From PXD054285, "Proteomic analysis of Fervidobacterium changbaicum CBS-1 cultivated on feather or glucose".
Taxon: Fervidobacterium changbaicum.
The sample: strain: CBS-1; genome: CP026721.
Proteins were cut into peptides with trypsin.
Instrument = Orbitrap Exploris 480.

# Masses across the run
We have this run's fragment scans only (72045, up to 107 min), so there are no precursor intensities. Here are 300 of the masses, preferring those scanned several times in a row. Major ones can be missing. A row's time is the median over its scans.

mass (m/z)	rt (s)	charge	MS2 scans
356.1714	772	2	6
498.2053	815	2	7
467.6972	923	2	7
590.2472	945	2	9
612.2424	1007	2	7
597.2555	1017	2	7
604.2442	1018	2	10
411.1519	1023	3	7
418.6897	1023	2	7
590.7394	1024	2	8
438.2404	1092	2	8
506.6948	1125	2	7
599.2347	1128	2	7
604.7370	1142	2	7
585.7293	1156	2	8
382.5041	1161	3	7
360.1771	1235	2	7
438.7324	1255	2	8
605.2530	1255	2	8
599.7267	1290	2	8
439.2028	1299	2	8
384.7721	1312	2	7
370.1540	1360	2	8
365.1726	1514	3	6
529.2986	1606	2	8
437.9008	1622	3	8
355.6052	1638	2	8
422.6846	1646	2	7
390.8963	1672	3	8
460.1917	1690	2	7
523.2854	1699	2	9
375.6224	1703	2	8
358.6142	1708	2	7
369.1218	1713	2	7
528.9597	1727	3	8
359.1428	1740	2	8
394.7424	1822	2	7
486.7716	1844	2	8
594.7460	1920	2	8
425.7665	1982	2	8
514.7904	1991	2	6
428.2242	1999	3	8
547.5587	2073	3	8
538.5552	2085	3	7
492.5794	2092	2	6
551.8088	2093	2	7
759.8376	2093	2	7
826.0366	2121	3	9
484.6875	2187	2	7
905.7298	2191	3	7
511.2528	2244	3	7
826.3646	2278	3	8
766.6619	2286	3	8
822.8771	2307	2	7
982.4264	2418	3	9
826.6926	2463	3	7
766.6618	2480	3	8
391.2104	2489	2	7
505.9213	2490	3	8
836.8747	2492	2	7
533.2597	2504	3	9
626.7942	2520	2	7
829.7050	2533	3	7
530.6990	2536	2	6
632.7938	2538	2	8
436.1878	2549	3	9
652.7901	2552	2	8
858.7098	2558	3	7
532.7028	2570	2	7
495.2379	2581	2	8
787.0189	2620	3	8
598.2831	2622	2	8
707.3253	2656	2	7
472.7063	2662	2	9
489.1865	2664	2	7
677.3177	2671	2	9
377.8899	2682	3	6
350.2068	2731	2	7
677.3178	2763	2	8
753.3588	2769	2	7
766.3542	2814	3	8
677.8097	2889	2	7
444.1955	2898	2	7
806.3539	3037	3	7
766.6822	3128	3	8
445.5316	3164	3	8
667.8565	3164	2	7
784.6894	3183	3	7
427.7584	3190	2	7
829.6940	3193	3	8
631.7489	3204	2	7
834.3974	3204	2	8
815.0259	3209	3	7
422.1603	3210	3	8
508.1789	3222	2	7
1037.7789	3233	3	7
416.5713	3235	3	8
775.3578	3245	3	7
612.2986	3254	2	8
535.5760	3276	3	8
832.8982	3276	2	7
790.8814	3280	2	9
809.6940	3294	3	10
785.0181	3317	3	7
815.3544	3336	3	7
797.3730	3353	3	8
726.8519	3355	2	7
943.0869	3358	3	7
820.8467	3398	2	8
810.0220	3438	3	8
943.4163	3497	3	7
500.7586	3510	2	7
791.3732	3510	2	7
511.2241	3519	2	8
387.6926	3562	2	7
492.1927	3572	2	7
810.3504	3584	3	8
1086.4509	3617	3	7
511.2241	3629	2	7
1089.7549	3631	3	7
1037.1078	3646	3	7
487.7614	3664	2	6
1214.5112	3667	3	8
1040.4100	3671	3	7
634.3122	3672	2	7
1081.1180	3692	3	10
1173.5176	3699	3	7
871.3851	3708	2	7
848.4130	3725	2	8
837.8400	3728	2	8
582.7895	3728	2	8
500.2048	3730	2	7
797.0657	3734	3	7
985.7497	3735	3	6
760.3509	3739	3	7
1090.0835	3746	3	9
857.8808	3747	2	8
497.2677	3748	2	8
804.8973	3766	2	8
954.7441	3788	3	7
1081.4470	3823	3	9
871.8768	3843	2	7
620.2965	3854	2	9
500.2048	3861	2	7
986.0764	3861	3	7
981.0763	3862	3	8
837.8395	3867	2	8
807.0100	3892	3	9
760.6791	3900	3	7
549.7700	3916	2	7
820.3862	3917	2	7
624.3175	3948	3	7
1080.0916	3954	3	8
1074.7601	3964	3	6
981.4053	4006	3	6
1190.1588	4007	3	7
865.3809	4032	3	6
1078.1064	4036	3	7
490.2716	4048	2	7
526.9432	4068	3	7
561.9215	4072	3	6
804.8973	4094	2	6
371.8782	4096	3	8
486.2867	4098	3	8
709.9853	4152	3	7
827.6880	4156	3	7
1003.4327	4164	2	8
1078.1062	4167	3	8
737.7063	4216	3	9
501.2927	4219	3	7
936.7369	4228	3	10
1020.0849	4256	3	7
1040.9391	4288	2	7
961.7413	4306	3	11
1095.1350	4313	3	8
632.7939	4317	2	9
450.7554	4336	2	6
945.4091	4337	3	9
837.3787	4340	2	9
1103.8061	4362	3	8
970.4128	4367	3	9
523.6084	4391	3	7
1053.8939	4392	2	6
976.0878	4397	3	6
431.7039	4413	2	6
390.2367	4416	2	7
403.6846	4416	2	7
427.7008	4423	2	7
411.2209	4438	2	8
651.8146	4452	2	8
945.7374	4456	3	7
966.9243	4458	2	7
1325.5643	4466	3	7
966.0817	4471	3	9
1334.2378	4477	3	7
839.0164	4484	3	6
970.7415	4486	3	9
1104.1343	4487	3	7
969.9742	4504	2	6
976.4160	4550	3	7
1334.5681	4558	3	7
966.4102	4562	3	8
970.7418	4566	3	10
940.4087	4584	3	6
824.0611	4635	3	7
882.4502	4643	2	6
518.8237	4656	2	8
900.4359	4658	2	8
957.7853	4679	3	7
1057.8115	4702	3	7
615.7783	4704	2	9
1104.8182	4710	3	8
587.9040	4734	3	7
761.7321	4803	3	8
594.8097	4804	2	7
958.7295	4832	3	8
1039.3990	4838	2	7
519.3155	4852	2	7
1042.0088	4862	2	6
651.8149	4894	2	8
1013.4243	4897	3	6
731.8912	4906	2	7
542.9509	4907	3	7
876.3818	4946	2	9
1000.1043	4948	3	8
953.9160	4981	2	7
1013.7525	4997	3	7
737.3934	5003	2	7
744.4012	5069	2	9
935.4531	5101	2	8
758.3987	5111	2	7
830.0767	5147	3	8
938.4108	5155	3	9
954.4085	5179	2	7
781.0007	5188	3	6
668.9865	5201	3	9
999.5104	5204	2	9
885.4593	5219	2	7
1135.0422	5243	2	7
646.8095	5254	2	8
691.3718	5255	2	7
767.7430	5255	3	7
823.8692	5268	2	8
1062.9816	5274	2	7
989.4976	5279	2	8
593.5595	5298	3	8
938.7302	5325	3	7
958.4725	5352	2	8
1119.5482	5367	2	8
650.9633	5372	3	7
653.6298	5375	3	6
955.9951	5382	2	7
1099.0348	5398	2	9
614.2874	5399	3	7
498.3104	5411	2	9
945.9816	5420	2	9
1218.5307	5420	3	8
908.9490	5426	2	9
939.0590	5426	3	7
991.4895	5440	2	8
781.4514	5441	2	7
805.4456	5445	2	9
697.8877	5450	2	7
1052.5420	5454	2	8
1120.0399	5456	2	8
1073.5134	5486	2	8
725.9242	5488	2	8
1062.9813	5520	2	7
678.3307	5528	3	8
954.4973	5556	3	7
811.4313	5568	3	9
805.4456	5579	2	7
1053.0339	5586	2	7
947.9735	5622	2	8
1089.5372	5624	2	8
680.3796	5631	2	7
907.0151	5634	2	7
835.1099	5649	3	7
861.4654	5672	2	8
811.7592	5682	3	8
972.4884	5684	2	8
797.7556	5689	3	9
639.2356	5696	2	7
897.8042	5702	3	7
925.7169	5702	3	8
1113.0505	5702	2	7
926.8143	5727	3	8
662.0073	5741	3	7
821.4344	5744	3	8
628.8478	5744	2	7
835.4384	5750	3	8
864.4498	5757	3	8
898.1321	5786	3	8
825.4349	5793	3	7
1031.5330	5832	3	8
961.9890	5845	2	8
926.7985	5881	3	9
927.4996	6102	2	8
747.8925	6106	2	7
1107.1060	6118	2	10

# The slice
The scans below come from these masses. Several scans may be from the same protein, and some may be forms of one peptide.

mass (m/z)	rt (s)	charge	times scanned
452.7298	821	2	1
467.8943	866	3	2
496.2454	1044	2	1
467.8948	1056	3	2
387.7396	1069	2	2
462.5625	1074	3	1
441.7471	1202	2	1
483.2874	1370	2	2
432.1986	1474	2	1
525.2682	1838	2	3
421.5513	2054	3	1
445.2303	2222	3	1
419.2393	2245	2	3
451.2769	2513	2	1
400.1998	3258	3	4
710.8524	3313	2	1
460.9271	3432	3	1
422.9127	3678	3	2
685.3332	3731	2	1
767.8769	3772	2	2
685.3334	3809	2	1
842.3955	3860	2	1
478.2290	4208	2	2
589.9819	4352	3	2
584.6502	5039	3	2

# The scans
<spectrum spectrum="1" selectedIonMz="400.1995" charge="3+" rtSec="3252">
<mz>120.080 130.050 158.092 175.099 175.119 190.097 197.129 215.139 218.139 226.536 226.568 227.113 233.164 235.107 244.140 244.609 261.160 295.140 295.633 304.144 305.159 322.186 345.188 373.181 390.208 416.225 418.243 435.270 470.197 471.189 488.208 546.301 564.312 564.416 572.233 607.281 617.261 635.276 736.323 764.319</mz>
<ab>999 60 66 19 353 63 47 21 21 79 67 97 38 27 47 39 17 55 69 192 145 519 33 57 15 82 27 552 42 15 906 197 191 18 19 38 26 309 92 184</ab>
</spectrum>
Ion assignments:
mz,ion
175.119,y1 +R
322.186,y2 +F
435.270,y3 +I
218.139,y3++
564.312,y4 +E
244.140,b2 +SR
373.181,b3 +E
488.208,b4 +D
244.609,b4++
635.276,b5 +F
764.319,b6 +E
158.092,y1-NH3
305.159,y2-NH3
418.243,y3-NH3
546.301,y4-H2O
227.113,b2-NH3
470.197,b4-H2O
617.261,b5-H2O
345.188,a3
607.281,a5
736.323,a6
233.164,int(IF-CO)
261.160,int(IF)
120.080,immonium F
Sequence: SREDFEIFR [0.99]

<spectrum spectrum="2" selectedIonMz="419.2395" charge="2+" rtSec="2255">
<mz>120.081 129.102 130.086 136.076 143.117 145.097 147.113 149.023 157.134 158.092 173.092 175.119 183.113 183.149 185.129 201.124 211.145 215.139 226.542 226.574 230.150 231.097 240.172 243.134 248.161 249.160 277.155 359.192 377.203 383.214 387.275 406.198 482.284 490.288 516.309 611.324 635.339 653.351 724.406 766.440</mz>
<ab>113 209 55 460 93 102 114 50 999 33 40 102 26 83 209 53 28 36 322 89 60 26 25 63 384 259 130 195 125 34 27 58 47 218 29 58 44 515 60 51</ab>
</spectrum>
Ion assignments:
mz,ion
147.113,y1 +K
248.161,y2 +T
377.203,y3 +E
490.288,y4 +L
653.351,y5 +Y
766.440,y6 +L
185.129,b2 +AL
129.102,y1-H2O
130.086,y1-NH3
230.150,y2-H2O
359.192,y3-H2O
635.339,y5-H2O
157.134,a2
215.139,int(LE-CO)
231.097,int(ET)
243.134,int(LE)
249.160,int(LY-CO)
277.155,int(LY)
406.198,int(YLE)
136.076,immonium Y
Sequence: ALYLETK [0.99]

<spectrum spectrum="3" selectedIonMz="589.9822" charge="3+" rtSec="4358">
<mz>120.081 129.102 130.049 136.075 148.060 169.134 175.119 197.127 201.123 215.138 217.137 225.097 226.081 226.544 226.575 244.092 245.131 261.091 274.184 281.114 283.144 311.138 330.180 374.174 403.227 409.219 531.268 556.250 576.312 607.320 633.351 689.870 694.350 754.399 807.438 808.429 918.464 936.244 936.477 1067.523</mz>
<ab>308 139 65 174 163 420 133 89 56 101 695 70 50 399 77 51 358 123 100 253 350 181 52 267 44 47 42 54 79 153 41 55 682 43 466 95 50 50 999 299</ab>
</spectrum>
Ion assignments:
mz,ion
148.060,y1 +E
225.097,b2 +HS
409.219,b4 +AI
556.250,b5 +M[+15.9949]
576.312,b11++
689.870,b13++ +LN
754.399,b14++ +E
130.049,y1-H2O
807.438,y15-NH3++
Sequence: HSAIM[+15.9949]KPVASLLNELE [0.80]

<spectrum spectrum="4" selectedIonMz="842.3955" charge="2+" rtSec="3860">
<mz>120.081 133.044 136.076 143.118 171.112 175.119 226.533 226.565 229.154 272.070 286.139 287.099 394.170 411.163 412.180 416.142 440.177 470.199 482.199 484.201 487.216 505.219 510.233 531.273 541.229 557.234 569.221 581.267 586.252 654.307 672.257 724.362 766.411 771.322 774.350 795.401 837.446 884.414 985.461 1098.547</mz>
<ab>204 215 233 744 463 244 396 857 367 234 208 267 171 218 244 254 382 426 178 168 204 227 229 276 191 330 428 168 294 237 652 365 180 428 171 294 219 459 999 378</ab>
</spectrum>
Ion assignments:
mz,ion
470.199,y5
557.234,y6 +S
672.257,y7 +D
771.322,y8 +V
884.414,y9 +L
985.461,y10 +T
1098.547,y11 +I
171.112,b2 +GL
286.139,b3 +D
586.252,b6 +GNE
440.177,b5-NH3
569.221,b6-NH3
143.118,a2
287.099,int(DGN)
411.163,int(DSHA)
416.142,int(DGNE)
Sequence: GLDGNEITLVDSHAAGD [0.99]

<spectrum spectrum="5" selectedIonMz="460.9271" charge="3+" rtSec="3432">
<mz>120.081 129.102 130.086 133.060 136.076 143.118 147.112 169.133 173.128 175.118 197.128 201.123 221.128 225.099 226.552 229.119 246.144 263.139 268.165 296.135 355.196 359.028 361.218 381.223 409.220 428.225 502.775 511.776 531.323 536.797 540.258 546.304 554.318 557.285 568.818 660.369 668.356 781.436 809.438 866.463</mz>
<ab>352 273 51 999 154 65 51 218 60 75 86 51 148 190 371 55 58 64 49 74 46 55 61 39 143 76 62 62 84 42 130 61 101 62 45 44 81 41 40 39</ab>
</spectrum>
Ion assignments:
mz,ion
133.060,y1 +N
246.144,y2 +L
225.099,b2 +HS
296.135,b3 +A
409.220,b4 +I
540.258,b5 +M
668.356,b6 +K
511.776,b10++
229.119,y2-NH3
502.775,b10-H2O++
381.223,a4
268.165,int(PVA)
355.196,int(PVAS)
Sequence: HSAIMKPVASLLN [0.99]

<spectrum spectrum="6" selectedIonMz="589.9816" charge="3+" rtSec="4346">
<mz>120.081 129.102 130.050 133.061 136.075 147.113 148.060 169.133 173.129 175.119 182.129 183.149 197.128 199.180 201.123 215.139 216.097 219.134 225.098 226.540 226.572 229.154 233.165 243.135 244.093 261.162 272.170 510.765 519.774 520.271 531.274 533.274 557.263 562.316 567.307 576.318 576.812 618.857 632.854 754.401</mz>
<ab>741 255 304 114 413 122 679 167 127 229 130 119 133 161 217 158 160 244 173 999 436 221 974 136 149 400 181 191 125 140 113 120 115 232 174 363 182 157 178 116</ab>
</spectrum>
Ion assignments:
mz,ion
148.060,y1 +E
225.098,b2 +HS
519.774,b10++
576.318,b11++ +L
632.854,b12++ +L
754.401,b14++ +NE
130.050,y1-H2O
243.135,y2-H2O
510.765,b10-H2O++
567.307,b11-H2O++
520.271,b10++ isotope
Sequence: HSAIM[+15.9949]KPVASLLNELE [0.80]

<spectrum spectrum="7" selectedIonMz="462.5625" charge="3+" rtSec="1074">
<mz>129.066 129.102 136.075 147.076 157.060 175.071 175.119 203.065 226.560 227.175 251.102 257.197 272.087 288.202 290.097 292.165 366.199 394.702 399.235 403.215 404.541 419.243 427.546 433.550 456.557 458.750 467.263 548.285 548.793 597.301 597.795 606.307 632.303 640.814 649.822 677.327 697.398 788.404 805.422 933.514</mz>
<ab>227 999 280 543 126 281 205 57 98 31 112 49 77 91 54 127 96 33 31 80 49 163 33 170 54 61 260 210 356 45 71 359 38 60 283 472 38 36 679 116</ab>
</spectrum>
Ion assignments:
mz,ion
175.119,y1 +R
288.202,y2 +L
419.243,y3 +M
548.285,y4 +E
677.327,y5 +E
805.422,y6 +K
403.215,y6++
933.514,y7 +K
467.263,y7++
548.793,y8++ +Y
366.199,y8+++
606.307,y9++ +D
404.541,y9+++
649.822,y10++ +S
433.550,y10+++
175.071,b2 +SS
290.097,b3 +D
394.702,y6-NH3++
458.750,y7-NH3++
597.301,y9-H2O++
597.795,y9-NH3++
640.814,y10-H2O++
157.060,b2-H2O
272.087,b3-H2O
147.076,a2
456.557,precursor-H2O+++
203.065,int(SD)
257.197,int(KK)
292.165,int(YK)
136.075,immonium Y
Sequence: SSDYKKEEMLR [0.99]

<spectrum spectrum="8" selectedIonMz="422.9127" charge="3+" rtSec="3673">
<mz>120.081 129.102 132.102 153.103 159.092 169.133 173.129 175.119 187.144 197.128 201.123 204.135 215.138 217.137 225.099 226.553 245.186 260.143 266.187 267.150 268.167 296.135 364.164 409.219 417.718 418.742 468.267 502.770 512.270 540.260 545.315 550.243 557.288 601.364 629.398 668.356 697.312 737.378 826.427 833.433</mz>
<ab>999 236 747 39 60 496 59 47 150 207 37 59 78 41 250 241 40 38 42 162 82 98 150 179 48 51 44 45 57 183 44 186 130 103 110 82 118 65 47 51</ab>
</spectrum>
Compared with scan 5, the neutral mass is about 114.04 Da lighter. Recurring here: that scan's b2, b3, b4, b5 and b6. Shifted by that mass: scan 5's y2 to 132.102 (y1 here).
Ion assignments:
mz,ion
132.102,y1 +L
245.186,y2 +L
225.099,b2 +HS
296.135,b3 +A
409.219,b4 +I
540.260,b5 +M
668.356,b6 +K
502.770,b10-H2O++
268.167,int(PVA)
Sequence: HSAIMKPVASLL [0.99]

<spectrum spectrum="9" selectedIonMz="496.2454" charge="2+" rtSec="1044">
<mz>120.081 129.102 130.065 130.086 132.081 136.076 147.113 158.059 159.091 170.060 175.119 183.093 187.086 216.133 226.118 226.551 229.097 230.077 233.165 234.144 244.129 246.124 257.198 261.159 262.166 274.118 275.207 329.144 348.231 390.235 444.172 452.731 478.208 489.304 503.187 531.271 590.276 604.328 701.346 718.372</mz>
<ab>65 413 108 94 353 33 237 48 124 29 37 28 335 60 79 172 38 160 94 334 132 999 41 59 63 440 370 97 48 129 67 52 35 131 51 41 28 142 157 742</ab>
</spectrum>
Ion assignments:
mz,ion
147.113,y1 +K
275.207,y2 +K
390.235,y3 +D
489.304,y4 +V
604.328,y5 +D
718.372,y6 +N
452.731,y7++ +W
274.118,b2 +SW
503.187,b4 +ND
129.102,y1-H2O
130.086,y1-NH3
257.198,y2-H2O
701.346,y6-NH3
246.124,a2
216.133,int(DK-CO)
230.077,int(ND)
244.129,int(DK)
329.144,int(NDV)
444.172,int(NDVD)
159.091,immonium W
Sequence: SWNDVDKK [0.99]

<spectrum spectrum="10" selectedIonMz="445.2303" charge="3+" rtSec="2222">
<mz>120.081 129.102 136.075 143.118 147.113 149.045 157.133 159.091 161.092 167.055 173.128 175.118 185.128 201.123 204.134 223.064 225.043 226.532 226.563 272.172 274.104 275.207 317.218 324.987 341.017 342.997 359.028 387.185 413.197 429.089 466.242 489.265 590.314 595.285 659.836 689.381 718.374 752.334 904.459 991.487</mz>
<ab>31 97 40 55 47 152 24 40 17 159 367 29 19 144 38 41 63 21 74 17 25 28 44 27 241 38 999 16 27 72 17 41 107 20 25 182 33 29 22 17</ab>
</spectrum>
Relative to scan 9, this peptide measures about 342.19 Da heavier. Recurring here: that scan's y1, y2 and y6.
Ion assignments:
mz,ion
147.113,y1 +K
275.207,y2 +K
718.374,y6
904.459,y7 +W
991.487,y8 +S
129.102,y1-H2O
159.091,immonium W
Sequence: AGITSWNDVDKK [0.85]

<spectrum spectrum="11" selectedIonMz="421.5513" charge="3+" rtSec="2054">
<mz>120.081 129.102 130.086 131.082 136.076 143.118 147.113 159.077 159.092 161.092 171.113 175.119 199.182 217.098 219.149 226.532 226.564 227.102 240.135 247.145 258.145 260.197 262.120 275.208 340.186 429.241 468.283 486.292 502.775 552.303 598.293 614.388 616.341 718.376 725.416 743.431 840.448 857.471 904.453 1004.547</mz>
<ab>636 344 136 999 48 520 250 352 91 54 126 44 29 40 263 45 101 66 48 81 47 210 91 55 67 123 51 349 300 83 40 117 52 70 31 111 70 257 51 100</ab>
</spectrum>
Against scan 10, the neutral mass is about 71.04 Da lighter. Shared peaks include scan 10's y1, y2, y6 and y7.
Ion assignments:
mz,ion
147.113,y1 +K
275.208,y2 +K
718.376,y6
904.453,y7 +W
171.113,b2 +GI
129.102,y1-H2O
130.086,y1-NH3
143.118,a2
159.092,immonium W
Sequence: GITSWNDVDKK [0.85]

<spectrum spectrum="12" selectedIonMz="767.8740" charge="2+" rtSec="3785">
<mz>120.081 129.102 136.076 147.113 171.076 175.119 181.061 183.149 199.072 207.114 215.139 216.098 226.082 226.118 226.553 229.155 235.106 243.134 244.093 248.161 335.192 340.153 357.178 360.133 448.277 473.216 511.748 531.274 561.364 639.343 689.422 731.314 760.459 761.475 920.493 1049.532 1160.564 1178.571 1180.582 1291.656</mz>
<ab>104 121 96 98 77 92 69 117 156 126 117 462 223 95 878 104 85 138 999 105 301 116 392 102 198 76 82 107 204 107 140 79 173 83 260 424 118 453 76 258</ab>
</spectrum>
Ion assignments:
mz,ion
147.113,y1 +K
248.161,y2 +T
335.192,y3 +S
448.277,y4 +L
561.364,y5 +L
689.422,y6 +Q
760.459,y7 +A
920.493,y8 +C[+57.0215]
1049.532,y9 +E
1178.571,y10 +E
1291.656,y11 +L
244.093,b2 +NE
357.178,b3 +L
129.102,y1-H2O
1160.564,y10-H2O
226.082,b2-H2O
340.153,b3-NH3
216.098,a2
215.139,int(EL-CO)
243.134,int(EL)
360.133,int(C[+57.0215]AQ)
473.216,int(C[+57.0215]AQL)
Sequence: NELEEC[+57.0215]AQLLSTK [0.99]

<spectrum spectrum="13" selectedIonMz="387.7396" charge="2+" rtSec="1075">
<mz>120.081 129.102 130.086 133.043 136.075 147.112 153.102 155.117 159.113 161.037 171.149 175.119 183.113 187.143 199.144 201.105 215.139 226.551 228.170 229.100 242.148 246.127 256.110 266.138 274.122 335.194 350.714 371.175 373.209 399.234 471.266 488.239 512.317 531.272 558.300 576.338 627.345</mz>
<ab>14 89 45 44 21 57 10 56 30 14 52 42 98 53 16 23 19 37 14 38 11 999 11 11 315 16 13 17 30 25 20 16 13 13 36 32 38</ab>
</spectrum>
Ion assignments:
mz,ion
147.112,y1 +K
335.194,y3 +TS
576.338,y5 +IQ
199.144,b2 +VV
129.102,y1-H2O
130.086,y1-NH3
171.149,a2
Sequence: VVIQTSK [0.75]

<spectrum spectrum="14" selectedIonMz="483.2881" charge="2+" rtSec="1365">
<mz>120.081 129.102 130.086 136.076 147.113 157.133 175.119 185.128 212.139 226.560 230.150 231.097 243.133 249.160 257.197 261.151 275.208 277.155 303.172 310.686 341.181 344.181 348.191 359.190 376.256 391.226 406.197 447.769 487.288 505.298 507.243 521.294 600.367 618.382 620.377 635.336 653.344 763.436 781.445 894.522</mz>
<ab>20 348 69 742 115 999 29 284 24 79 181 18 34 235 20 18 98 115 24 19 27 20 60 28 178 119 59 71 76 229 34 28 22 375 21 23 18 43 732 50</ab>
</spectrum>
Relative to scan 2, the neutral mass is about 128.10 Da heavier. The peaks in common include scan 2's b2 and y1. Moved by the same mass: scan 2's y2 to 376.256 (y3 here), y3 to 505.298 (y4 here), y4 to 618.382 (y5 here), y5 to 781.445 (y6 here), y6 to 894.522 (y7 here).
Ion assignments:
mz,ion
147.113,y1 +K
275.208,y2 +K
376.256,y3 +T
505.298,y4 +E
618.382,y5 +L
781.445,y6 +Y
391.226,y6++
894.522,y7 +L
447.769,y7++
185.128,b2 +AL
348.191,b3 +Y
129.102,y1-H2O
130.086,y1-NH3
257.197,y2-H2O
487.288,y4-H2O
600.367,y5-H2O
763.436,y6-H2O
157.133,a2
212.139,int(TK-H2O)
230.150,int(TK)
231.097,int(ET)
243.133,int(LE)
249.160,int(LY-CO)
277.155,int(LY)
341.181,int(ETK-H2O)
344.181,int(LET)
359.190,int(ETK)
406.197,int(YLE)
507.243,int(YLET)
136.076,immonium Y
Sequence: ALYLETKK [0.99]

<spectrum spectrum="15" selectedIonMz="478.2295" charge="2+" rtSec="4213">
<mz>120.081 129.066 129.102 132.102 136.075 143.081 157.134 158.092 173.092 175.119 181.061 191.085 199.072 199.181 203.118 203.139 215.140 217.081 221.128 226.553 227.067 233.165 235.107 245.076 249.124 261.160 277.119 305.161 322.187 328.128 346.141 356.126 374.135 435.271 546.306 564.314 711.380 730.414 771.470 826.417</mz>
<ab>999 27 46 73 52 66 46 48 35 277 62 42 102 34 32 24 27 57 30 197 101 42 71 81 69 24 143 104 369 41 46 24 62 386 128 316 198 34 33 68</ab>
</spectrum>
Relative to scan 1, this peptide measures about 243.13 Da lighter. The peaks in common include scan 1's y1, y2, y3 and y4. Moved by the same mass: that scan's b4 to 245.076 (b2 here).
Ion assignments:
mz,ion
175.119,y1 +R
322.187,y2 +F
435.271,y3 +I
564.314,y4 +E
711.380,y5 +F
245.076,b2 +ED
158.092,y1-NH3
305.161,y2-NH3
546.306,y4-H2O
227.067,b2-H2O
374.135,b3-H2O
217.081,a2
233.165,int(IF-CO)
249.124,int(FE-CO)
261.160,int(IF)
277.119,int(FE)
120.081,immonium F
Sequence: EDFEIFR [0.99]

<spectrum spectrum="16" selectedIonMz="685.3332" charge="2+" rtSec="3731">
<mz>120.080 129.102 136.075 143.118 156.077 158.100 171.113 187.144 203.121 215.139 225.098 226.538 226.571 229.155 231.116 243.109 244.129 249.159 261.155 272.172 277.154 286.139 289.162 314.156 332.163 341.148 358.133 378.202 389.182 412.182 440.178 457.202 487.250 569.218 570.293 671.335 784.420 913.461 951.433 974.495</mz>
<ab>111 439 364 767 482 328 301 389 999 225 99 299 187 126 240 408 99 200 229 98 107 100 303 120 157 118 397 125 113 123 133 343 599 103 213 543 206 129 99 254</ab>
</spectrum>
Relative to scan 4, this peptide measures about 314.12 Da lighter. Shared peaks include that scan's b2 and b3. Shifted by that mass: scan 4's y5 to 156.077 (y1 here), y6 to 243.109 (y2 here), y7 to 358.133 (y3 here), y9 to 570.293 (y5 here), y10 to 671.335 (y6 here).
Ion assignments:
mz,ion
156.077,y1 +H
243.109,y2 +S
358.133,y3 +D
570.293,y5 +LV
671.335,y6 +T
784.420,y7 +I
171.113,b2 +GL
286.139,b3 +D
457.202,b5 +GN
913.461,b9
225.098,y2-H2O
440.178,b5-NH3
569.218,b6-NH3
143.118,a2
Sequence: GLDGNEITLVDSH [0.99]

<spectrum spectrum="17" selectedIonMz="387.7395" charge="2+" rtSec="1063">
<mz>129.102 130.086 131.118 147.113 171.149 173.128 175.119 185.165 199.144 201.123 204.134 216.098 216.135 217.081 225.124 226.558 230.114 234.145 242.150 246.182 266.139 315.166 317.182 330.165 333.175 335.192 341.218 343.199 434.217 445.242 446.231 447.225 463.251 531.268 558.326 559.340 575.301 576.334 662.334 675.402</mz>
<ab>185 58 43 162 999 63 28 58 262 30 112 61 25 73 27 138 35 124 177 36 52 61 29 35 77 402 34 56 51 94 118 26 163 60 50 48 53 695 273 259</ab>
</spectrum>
Ion assignments:
mz,ion
147.113,y1 +K
234.145,y2 +S
335.192,y3 +T
463.251,y4 +Q
576.334,y5 +I
675.402,y6 +V
199.144,b2 +VV
129.102,y1-H2O
130.086,y1-NH3
216.135,y2-H2O
317.182,y3-H2O
445.242,y4-H2O
558.326,y5-H2O
171.149,a2
230.114,int(QT)
242.150,int(IQ)
341.218,int(VIQ)
343.199,int(IQT)
Sequence: VVIQTSK [0.99]

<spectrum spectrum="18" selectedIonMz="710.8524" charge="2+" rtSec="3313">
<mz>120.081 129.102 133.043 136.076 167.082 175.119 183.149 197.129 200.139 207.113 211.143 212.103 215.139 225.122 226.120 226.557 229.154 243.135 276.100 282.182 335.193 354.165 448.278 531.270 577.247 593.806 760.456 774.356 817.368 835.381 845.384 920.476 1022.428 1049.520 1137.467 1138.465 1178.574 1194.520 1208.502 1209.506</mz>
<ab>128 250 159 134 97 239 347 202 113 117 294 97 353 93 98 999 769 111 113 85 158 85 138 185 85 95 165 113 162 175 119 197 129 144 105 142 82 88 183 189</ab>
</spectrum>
Compared with scan 12, this peptide measures about 114.04 Da lighter. Shared peaks include that scan's y3, y4, y7, y8, y9 and y10. Moved by the same mass: that scan's b3 to 243.135 (b2 here).
Ion assignments:
mz,ion
335.193,y3 +STK
448.278,y4 +L
760.456,y7 +AQL
920.476,y8 +C[+57.0215]
1049.520,y9 +E
1178.574,y10 +E
243.135,b2 +EL
129.102,y1-H2O
225.122,b2-H2O
354.165,b3-H2O
215.139,a2
133.043,immonium C(cam)
Sequence: ELEEC[+57.0215]AQLLSTK [0.99]

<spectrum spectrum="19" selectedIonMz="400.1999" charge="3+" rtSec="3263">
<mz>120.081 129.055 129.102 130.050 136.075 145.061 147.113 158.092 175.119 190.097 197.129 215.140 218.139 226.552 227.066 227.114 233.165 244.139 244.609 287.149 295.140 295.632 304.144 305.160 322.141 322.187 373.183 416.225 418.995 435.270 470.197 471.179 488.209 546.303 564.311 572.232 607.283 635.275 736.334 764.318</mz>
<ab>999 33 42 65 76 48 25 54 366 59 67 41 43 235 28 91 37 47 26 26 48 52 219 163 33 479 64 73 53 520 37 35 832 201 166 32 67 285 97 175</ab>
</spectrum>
Same precursor as scan 1 and at about the same time. Recurring here: that scan's b4++, b5, b6, y1, y2, y3, y3++ and y4.
Ion assignments:
mz,ion
175.119,y1 +R
322.187,y2 +F
435.270,y3 +I
218.139,y3++
564.311,y4 +E
244.139,b2 +SR
373.183,b3 +E
488.209,b4 +D
244.609,b4++
635.275,b5 +F
764.318,b6 +E
158.092,y1-NH3
305.160,y2-NH3
546.303,y4-H2O
227.114,b2-NH3
470.197,b4-H2O
471.179,b4-NH3
607.283,a5
120.081,immonium F
Sequence: SREDFEIFR [0.99]

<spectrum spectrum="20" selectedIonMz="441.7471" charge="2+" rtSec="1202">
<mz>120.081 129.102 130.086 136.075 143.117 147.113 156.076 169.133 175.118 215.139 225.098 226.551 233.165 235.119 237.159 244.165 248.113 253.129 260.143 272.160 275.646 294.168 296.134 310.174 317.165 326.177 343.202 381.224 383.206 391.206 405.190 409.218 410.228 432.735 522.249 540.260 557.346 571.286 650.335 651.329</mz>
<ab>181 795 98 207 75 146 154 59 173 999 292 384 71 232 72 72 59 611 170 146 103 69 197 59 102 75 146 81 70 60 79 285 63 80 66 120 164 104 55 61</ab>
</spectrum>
Compared with scan 8, this peptide measures about 384.24 Da lighter. Recurring here: scan 8's b2, b3, b4 and b5.
Ion assignments:
mz,ion
215.139,y2 +PV
225.098,b2 +HS
296.134,b3 +A
409.218,b4 +I
540.260,b5 +M
383.206,b7++ +KP
391.206,b4-H2O
522.249,b5-H2O
651.329,b6-NH3
381.224,a4
272.160,int(SAI)
Sequence: HSAIMKPV [0.99]

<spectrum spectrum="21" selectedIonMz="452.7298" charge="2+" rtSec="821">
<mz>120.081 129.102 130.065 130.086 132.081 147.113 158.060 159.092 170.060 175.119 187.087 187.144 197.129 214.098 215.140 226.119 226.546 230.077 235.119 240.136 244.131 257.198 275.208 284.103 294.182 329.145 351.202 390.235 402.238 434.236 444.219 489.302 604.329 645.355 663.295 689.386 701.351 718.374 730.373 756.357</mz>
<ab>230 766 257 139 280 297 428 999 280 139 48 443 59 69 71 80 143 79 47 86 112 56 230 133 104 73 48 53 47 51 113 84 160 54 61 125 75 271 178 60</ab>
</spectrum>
Relative to scan 9, this peptide measures about 87.03 Da lighter. The peaks in common include that scan's y1, y2, y3, y4, y5 and y6.
Ion assignments:
mz,ion
147.113,y1 +K
275.208,y2 +K
390.235,y3 +D
489.302,y4 +V
604.329,y5 +D
718.374,y6 +N
129.102,y1-H2O
130.086,y1-NH3
257.198,y2-H2O
701.351,y6-NH3
284.103,b2-NH3
444.219,precursor-NH3++
329.145,int(NDV)
159.092,immonium W
Sequence: WNDVDKK [0.99]

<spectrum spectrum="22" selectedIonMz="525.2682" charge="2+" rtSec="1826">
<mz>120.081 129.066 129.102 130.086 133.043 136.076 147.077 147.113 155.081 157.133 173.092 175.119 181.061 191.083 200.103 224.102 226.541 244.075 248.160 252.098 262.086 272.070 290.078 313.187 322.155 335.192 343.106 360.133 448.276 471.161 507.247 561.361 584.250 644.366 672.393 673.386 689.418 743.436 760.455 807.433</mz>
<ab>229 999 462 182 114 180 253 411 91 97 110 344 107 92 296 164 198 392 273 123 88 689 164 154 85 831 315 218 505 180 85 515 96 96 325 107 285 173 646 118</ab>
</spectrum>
Compared with scan 18, the neutral mass is about 371.17 Da lighter. Shared peaks include that scan's y3, y4 and y7.
Ion assignments:
mz,ion
147.113,y1 +K
248.160,y2 +T
335.192,y3 +S
448.276,y4 +L
561.361,y5 +L
689.418,y6 +Q
760.455,y7 +A
290.078,b2 +EC[+57.0215]
129.102,y1-H2O
130.086,y1-NH3
672.393,y6-NH3
743.436,y7-NH3
272.070,b2-H2O
343.106,b3-H2O
471.161,b4-H2O
584.250,b5-H2O
262.086,a2
200.103,int(AQ)
313.187,int(AQL)
360.133,int(C[+57.0215]AQ)
133.043,immonium C(cam)
Sequence: EC[+57.0215]AQLLSTK [0.99]

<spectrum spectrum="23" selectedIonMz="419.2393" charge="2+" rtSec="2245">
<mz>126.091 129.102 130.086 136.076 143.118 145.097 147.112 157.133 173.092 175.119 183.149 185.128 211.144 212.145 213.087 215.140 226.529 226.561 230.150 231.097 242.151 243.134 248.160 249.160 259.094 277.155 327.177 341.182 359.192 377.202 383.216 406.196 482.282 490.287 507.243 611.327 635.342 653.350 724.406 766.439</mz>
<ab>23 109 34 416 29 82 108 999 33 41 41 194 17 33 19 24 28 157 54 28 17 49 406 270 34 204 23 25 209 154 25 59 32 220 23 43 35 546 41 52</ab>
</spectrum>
Same precursor as scan 2 and at about the same time. Shared peaks include that scan's b2, y1, y2, y3, y4, y5 and y6.
Ion assignments:
mz,ion
147.112,y1 +K
248.160,y2 +T
377.202,y3 +E
490.287,y4 +L
653.350,y5 +Y
327.177,y5++
766.439,y6 +L
185.128,b2 +AL
129.102,y1-H2O
130.086,y1-NH3
230.150,y2-H2O
359.192,y3-H2O
635.342,y5-H2O
157.133,a2
213.087,int(ET-H2O)
215.140,int(LE-CO)
231.097,int(ET)
243.134,int(LE)
249.160,int(LY-CO)
277.155,int(LY)
406.196,int(YLE)
507.243,int(YLET)
136.076,immonium Y
Sequence: ALYLETK [0.99]

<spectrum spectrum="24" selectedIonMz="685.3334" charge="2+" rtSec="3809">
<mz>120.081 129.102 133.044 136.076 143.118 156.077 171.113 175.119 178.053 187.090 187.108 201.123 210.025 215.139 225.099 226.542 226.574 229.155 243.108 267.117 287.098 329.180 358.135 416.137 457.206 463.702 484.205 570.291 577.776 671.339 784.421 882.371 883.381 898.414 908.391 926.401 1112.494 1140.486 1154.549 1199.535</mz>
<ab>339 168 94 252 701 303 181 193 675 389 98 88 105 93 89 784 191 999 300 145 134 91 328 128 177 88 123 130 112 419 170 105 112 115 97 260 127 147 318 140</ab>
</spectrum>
Same precursor as scan 16. Shared peaks include that scan's b2, b5, y1, y2, y3, y5, y6 and y7.
Ion assignments:
mz,ion
156.077,y1 +H
243.108,y2 +S
358.135,y3 +D
570.291,y5 +LV
671.339,y6 +T
784.421,y7 +I
1199.535,y11
171.113,b2 +GL
457.206,b5 +DGN
225.099,y2-H2O
143.118,a2
287.098,int(DGN)
Sequence: GLDGNEITLVDSH [0.99]

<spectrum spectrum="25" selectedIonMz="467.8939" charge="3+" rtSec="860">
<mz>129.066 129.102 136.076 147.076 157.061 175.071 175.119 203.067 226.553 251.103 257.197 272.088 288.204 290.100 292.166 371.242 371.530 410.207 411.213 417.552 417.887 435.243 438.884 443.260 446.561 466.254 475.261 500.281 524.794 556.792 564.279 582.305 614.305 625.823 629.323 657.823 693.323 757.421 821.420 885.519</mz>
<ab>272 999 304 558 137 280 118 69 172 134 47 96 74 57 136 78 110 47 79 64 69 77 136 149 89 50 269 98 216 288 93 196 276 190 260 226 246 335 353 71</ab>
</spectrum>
Against scan 7, the neutral mass is about 15.99 Da heavier. Shared peaks include that scan's b2, b3, y1 and y2. Moved by the same mass, divided by the ion's charge: scan 7's y3 to 435.243, y4 to 564.279, y5 to 693.323, y6 to 821.420, y6++ to 411.213.
Ion assignments:
mz,ion
175.119,y1 +R
288.204,y2 +L
435.243,y3 +M[+15.9949]
564.279,y4 +E
693.323,y5 +E
821.420,y6 +K
411.213,y6++
475.261,y7++ +K
556.792,y8++ +Y
371.530,y8+++
614.305,y9++ +D
657.823,y10++ +S
438.884,y10+++
175.071,b2 +SS
290.100,b3 +D
371.242,y3-CH4SO
500.281,y4-CH4SO
629.323,y5-CH4SO
757.421,y6-CH4SO
885.519,y7-CH4SO
443.260,y7-CH4SO++
466.254,y7-H2O++
524.794,y8-CH4SO++
582.305,y9-CH4SO++
625.823,y10-CH4SO++
157.061,b2-H2O
272.088,b3-H2O
147.076,a2
446.561,precursor-CH4SO+++
203.067,int(SD)
257.197,int(KK)
292.166,int(YK)
136.076,immonium Y
Sequence: SSDYKKEEM[+15.9949]LR [0.99]

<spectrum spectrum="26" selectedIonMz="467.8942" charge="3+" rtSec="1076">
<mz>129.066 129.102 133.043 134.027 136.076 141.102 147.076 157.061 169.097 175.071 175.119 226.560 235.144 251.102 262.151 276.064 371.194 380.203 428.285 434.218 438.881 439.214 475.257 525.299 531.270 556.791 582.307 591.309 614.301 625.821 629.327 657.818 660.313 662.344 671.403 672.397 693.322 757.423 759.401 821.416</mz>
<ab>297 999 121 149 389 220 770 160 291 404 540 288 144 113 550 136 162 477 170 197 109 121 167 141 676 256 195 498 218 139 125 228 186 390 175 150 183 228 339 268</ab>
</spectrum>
Same precursor as scan 25, but 4 min later. Shared peaks include that scan's y1, y5, y6, y7++, y8++, y9++, y10++ and y10+++.
Ion assignments:
mz,ion
175.119,y1 +R
693.322,y5
821.416,y6 +K
475.257,y7++ +K
556.791,y8++ +Y
614.301,y9++ +D
657.818,y10++ +S
438.881,y10+++
175.071,b2 +SS
629.327,y5-CH4SO
757.423,y6-CH4SO
582.307,y9-CH4SO++
625.821,y10-CH4SO++
157.061,b2-H2O
147.076,a2
136.076,immonium Y
439.214,y10+++ isotope
Sequence: SSDYKKEEM[+15.9949]LR [0.99]

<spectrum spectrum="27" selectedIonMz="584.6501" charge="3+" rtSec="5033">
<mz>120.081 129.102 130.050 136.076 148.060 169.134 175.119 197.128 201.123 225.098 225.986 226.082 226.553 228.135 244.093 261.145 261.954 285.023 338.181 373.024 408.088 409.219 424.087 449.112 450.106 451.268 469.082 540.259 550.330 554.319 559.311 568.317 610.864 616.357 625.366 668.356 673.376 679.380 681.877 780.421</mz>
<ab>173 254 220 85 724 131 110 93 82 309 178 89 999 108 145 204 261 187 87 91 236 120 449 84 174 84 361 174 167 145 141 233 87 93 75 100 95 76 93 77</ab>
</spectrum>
Against scan 5, the neutral mass is about 371.17 Da heavier. Recurring here: that scan's b2, b4, b5 and b6.
Ion assignments:
mz,ion
148.060,y1 +E
261.145,y2 +L
225.098,b2 +HS
409.219,b4 +AI
540.259,b5 +M
668.356,b6 +K
568.317,b11++
681.877,b13++ +LN
130.050,y1-H2O
559.311,b11-H2O++
Sequence: HSAIMKPVASLLNELE [0.99]

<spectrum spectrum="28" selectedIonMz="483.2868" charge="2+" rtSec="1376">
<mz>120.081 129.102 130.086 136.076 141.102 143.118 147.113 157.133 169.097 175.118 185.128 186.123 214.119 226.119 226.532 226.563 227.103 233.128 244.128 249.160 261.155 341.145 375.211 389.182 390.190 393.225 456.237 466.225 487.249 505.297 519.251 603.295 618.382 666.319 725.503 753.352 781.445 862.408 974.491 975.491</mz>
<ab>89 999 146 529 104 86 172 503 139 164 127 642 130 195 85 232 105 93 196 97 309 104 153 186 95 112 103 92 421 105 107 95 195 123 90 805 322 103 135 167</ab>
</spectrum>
The same precursor as scan 14 and at about the same time. Recurring here: that scan's b2, y1, y4, y5 and y6.
Ion assignments:
mz,ion
147.113,y1 +K
505.297,y4 +ETK
618.382,y5 +L
781.445,y6 +Y
185.128,b2 +AL
129.102,y1-H2O
130.086,y1-NH3
157.133,a2
136.076,immonium Y
Sequence: ALYLETKK [0.98]

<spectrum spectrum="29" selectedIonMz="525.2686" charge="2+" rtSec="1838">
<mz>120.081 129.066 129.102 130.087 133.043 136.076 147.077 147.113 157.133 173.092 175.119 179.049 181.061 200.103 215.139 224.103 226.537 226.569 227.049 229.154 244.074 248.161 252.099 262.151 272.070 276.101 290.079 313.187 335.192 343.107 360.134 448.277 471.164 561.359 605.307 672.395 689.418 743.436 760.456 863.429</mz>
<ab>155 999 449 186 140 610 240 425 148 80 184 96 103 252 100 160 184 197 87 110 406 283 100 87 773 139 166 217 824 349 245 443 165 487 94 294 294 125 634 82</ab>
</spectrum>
The same precursor as scan 22 and at about the same time. The peaks in common include that scan's b2, y1, y2, y3, y4, y5, y6 and y7.
Ion assignments:
mz,ion
147.113,y1 +K
248.161,y2 +T
335.192,y3 +S
448.277,y4 +L
561.359,y5 +L
689.418,y6 +Q
760.456,y7 +A
290.079,b2 +EC[+57.0215]
129.102,y1-H2O
130.087,y1-NH3
672.395,y6-NH3
743.436,y7-NH3
272.070,b2-H2O
343.107,b3-H2O
471.164,b4-H2O
200.103,int(AQ)
313.187,int(AQL)
360.134,int(C[+57.0215]AQ)
133.043,immonium C(cam)
Sequence: EC[+57.0215]AQLLSTK [0.99]

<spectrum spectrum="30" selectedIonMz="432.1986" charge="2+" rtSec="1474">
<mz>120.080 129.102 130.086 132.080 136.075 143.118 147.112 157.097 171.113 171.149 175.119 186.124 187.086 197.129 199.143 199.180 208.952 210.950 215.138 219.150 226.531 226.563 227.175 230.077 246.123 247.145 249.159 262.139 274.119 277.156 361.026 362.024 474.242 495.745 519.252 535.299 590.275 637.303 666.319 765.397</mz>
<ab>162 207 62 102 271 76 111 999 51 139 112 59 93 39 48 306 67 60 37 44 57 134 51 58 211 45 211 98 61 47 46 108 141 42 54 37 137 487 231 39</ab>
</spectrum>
Ion assignments:
mz,ion
147.112,y1 +K
262.139,y2 +D
590.275,y5 +NDV
274.119,b2 +SW
129.102,y1-H2O
130.086,y1-NH3
246.123,a2
Sequence: SWNDVDK [0.35]

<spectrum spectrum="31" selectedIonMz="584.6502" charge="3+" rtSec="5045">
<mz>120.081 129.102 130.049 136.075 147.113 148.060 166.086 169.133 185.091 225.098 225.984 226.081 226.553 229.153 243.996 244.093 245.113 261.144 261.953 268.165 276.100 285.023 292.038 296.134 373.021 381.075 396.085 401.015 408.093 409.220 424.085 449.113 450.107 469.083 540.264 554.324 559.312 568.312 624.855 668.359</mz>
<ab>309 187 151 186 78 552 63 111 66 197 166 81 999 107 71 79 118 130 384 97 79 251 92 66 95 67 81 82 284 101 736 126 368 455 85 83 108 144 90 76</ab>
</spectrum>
Same precursor as scan 27 and at about the same time. Shared peaks include that scan's b2, b4, b5, b6, b11++, y1 and y2.
Ion assignments:
mz,ion
148.060,y1 +E
261.144,y2 +L
225.098,b2 +HS
296.134,b3 +A
409.220,b4 +I
540.264,b5 +M
668.359,b6 +K
568.312,b11++
624.855,b12++ +L
130.049,y1-H2O
559.312,b11-H2O++
268.165,int(PVA)
Sequence: HSAIMKPVASLLNELE [0.99]

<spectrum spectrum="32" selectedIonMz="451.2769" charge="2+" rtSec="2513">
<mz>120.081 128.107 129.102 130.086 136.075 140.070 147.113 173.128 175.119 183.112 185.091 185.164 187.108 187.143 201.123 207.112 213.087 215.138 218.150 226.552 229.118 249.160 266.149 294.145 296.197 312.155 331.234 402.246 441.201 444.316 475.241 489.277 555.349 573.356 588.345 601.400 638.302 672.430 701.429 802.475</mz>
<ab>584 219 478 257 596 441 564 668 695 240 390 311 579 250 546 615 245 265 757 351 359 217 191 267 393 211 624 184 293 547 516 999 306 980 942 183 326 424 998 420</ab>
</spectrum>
Ion assignments:
mz,ion
175.119,y1 +R
402.246,y4 +GGI
489.277,y5 +S
588.345,y6 +V
701.429,y7 +L
802.475,y8 +T
201.123,b2 +VT
183.112,b2-H2O
296.197,b3-H2O
173.128,a2
Sequence: VTLVSGGIR [0.99]

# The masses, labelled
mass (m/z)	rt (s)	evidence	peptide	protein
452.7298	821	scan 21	WNDVDKK	Peptidase M55 (A0ABX5QTF9)
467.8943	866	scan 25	SSDYKKEEM[+15.9949]LR	Peptidase M55 (A0ABX5QTF9)
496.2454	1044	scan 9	SWNDVDKK	Peptidase M55 (A0ABX5QTF9)
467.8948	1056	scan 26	SSDYKKEEM[+15.9949]LR	Peptidase M55 (A0ABX5QTF9)
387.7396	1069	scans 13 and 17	VVIQTSK	Peptidase M55 (A0ABX5QTF9)
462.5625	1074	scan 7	SSDYKKEEMLR	Peptidase M55 (A0ABX5QTF9)
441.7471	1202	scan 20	HSAIMKPV	Peptidase M55 (A0ABX5QTF9)
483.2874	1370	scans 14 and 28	ALYLETKK	Peptidase M55 (A0ABX5QTF9)
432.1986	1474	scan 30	SWNDVDK (only a guess)	Peptidase M55 (A0ABX5QTF9), if the peptide is right
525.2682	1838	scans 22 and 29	EC[+57.0215]AQLLSTK	Peptidase M55 (A0ABX5QTF9)
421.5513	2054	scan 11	GITSWNDVDKK	Peptidase M55 (A0ABX5QTF9)
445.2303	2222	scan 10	AGITSWNDVDKK	Peptidase M55 (A0ABX5QTF9)
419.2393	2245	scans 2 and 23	ALYLETK	Peptidase M55 (A0ABX5QTF9)
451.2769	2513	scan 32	VTLVSGGIR	Peptidase M55 (A0ABX5QTF9)
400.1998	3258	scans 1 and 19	SREDFEIFR	Peptidase M55 (A0ABX5QTF9)
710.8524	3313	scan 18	ELEEC[+57.0215]AQLLSTK	Peptidase M55 (A0ABX5QTF9)
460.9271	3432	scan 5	HSAIMKPVASLLN	Peptidase M55 (A0ABX5QTF9)
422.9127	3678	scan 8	HSAIMKPVASLL	Peptidase M55 (A0ABX5QTF9)
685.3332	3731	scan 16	GLDGNEITLVDSH	Peptidase M55 (A0ABX5QTF9)
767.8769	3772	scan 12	NELEEC[+57.0215]AQLLSTK	Peptidase M55 (A0ABX5QTF9)
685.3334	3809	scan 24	GLDGNEITLVDSH	Peptidase M55 (A0ABX5QTF9)
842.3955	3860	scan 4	GLDGNEITLVDSHAAGD	Peptidase M55 (A0ABX5QTF9)
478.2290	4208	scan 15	EDFEIFR	Peptidase M55 (A0ABX5QTF9)
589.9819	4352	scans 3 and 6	HSAIM[+15.9949]KPVASLLNELE (uncertain)	Peptidase M55 (A0ABX5QTF9), if the peptide is right
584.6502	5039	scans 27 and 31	HSAIMKPVASLLNELE	Peptidase M55 (A0ABX5QTF9)

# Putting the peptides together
- Scans 1, 2, 4, 5, 7, 8, 9, 10, 11, 12, 14, 15, 16, 17, 18, 19, 20, 21, 22, 23, 24, 25, 26, 27, 28, 29, 31 and 32: 20 peptides of Peptidase M55 (CBS1_07985, A0ABX5QTF9). These scans cover residues 18-40, 48-64, 77-85, 161-167, 172-179 and 184-217 of its 279 residues. Scans 3, 6, 13 and 30 may belong here too.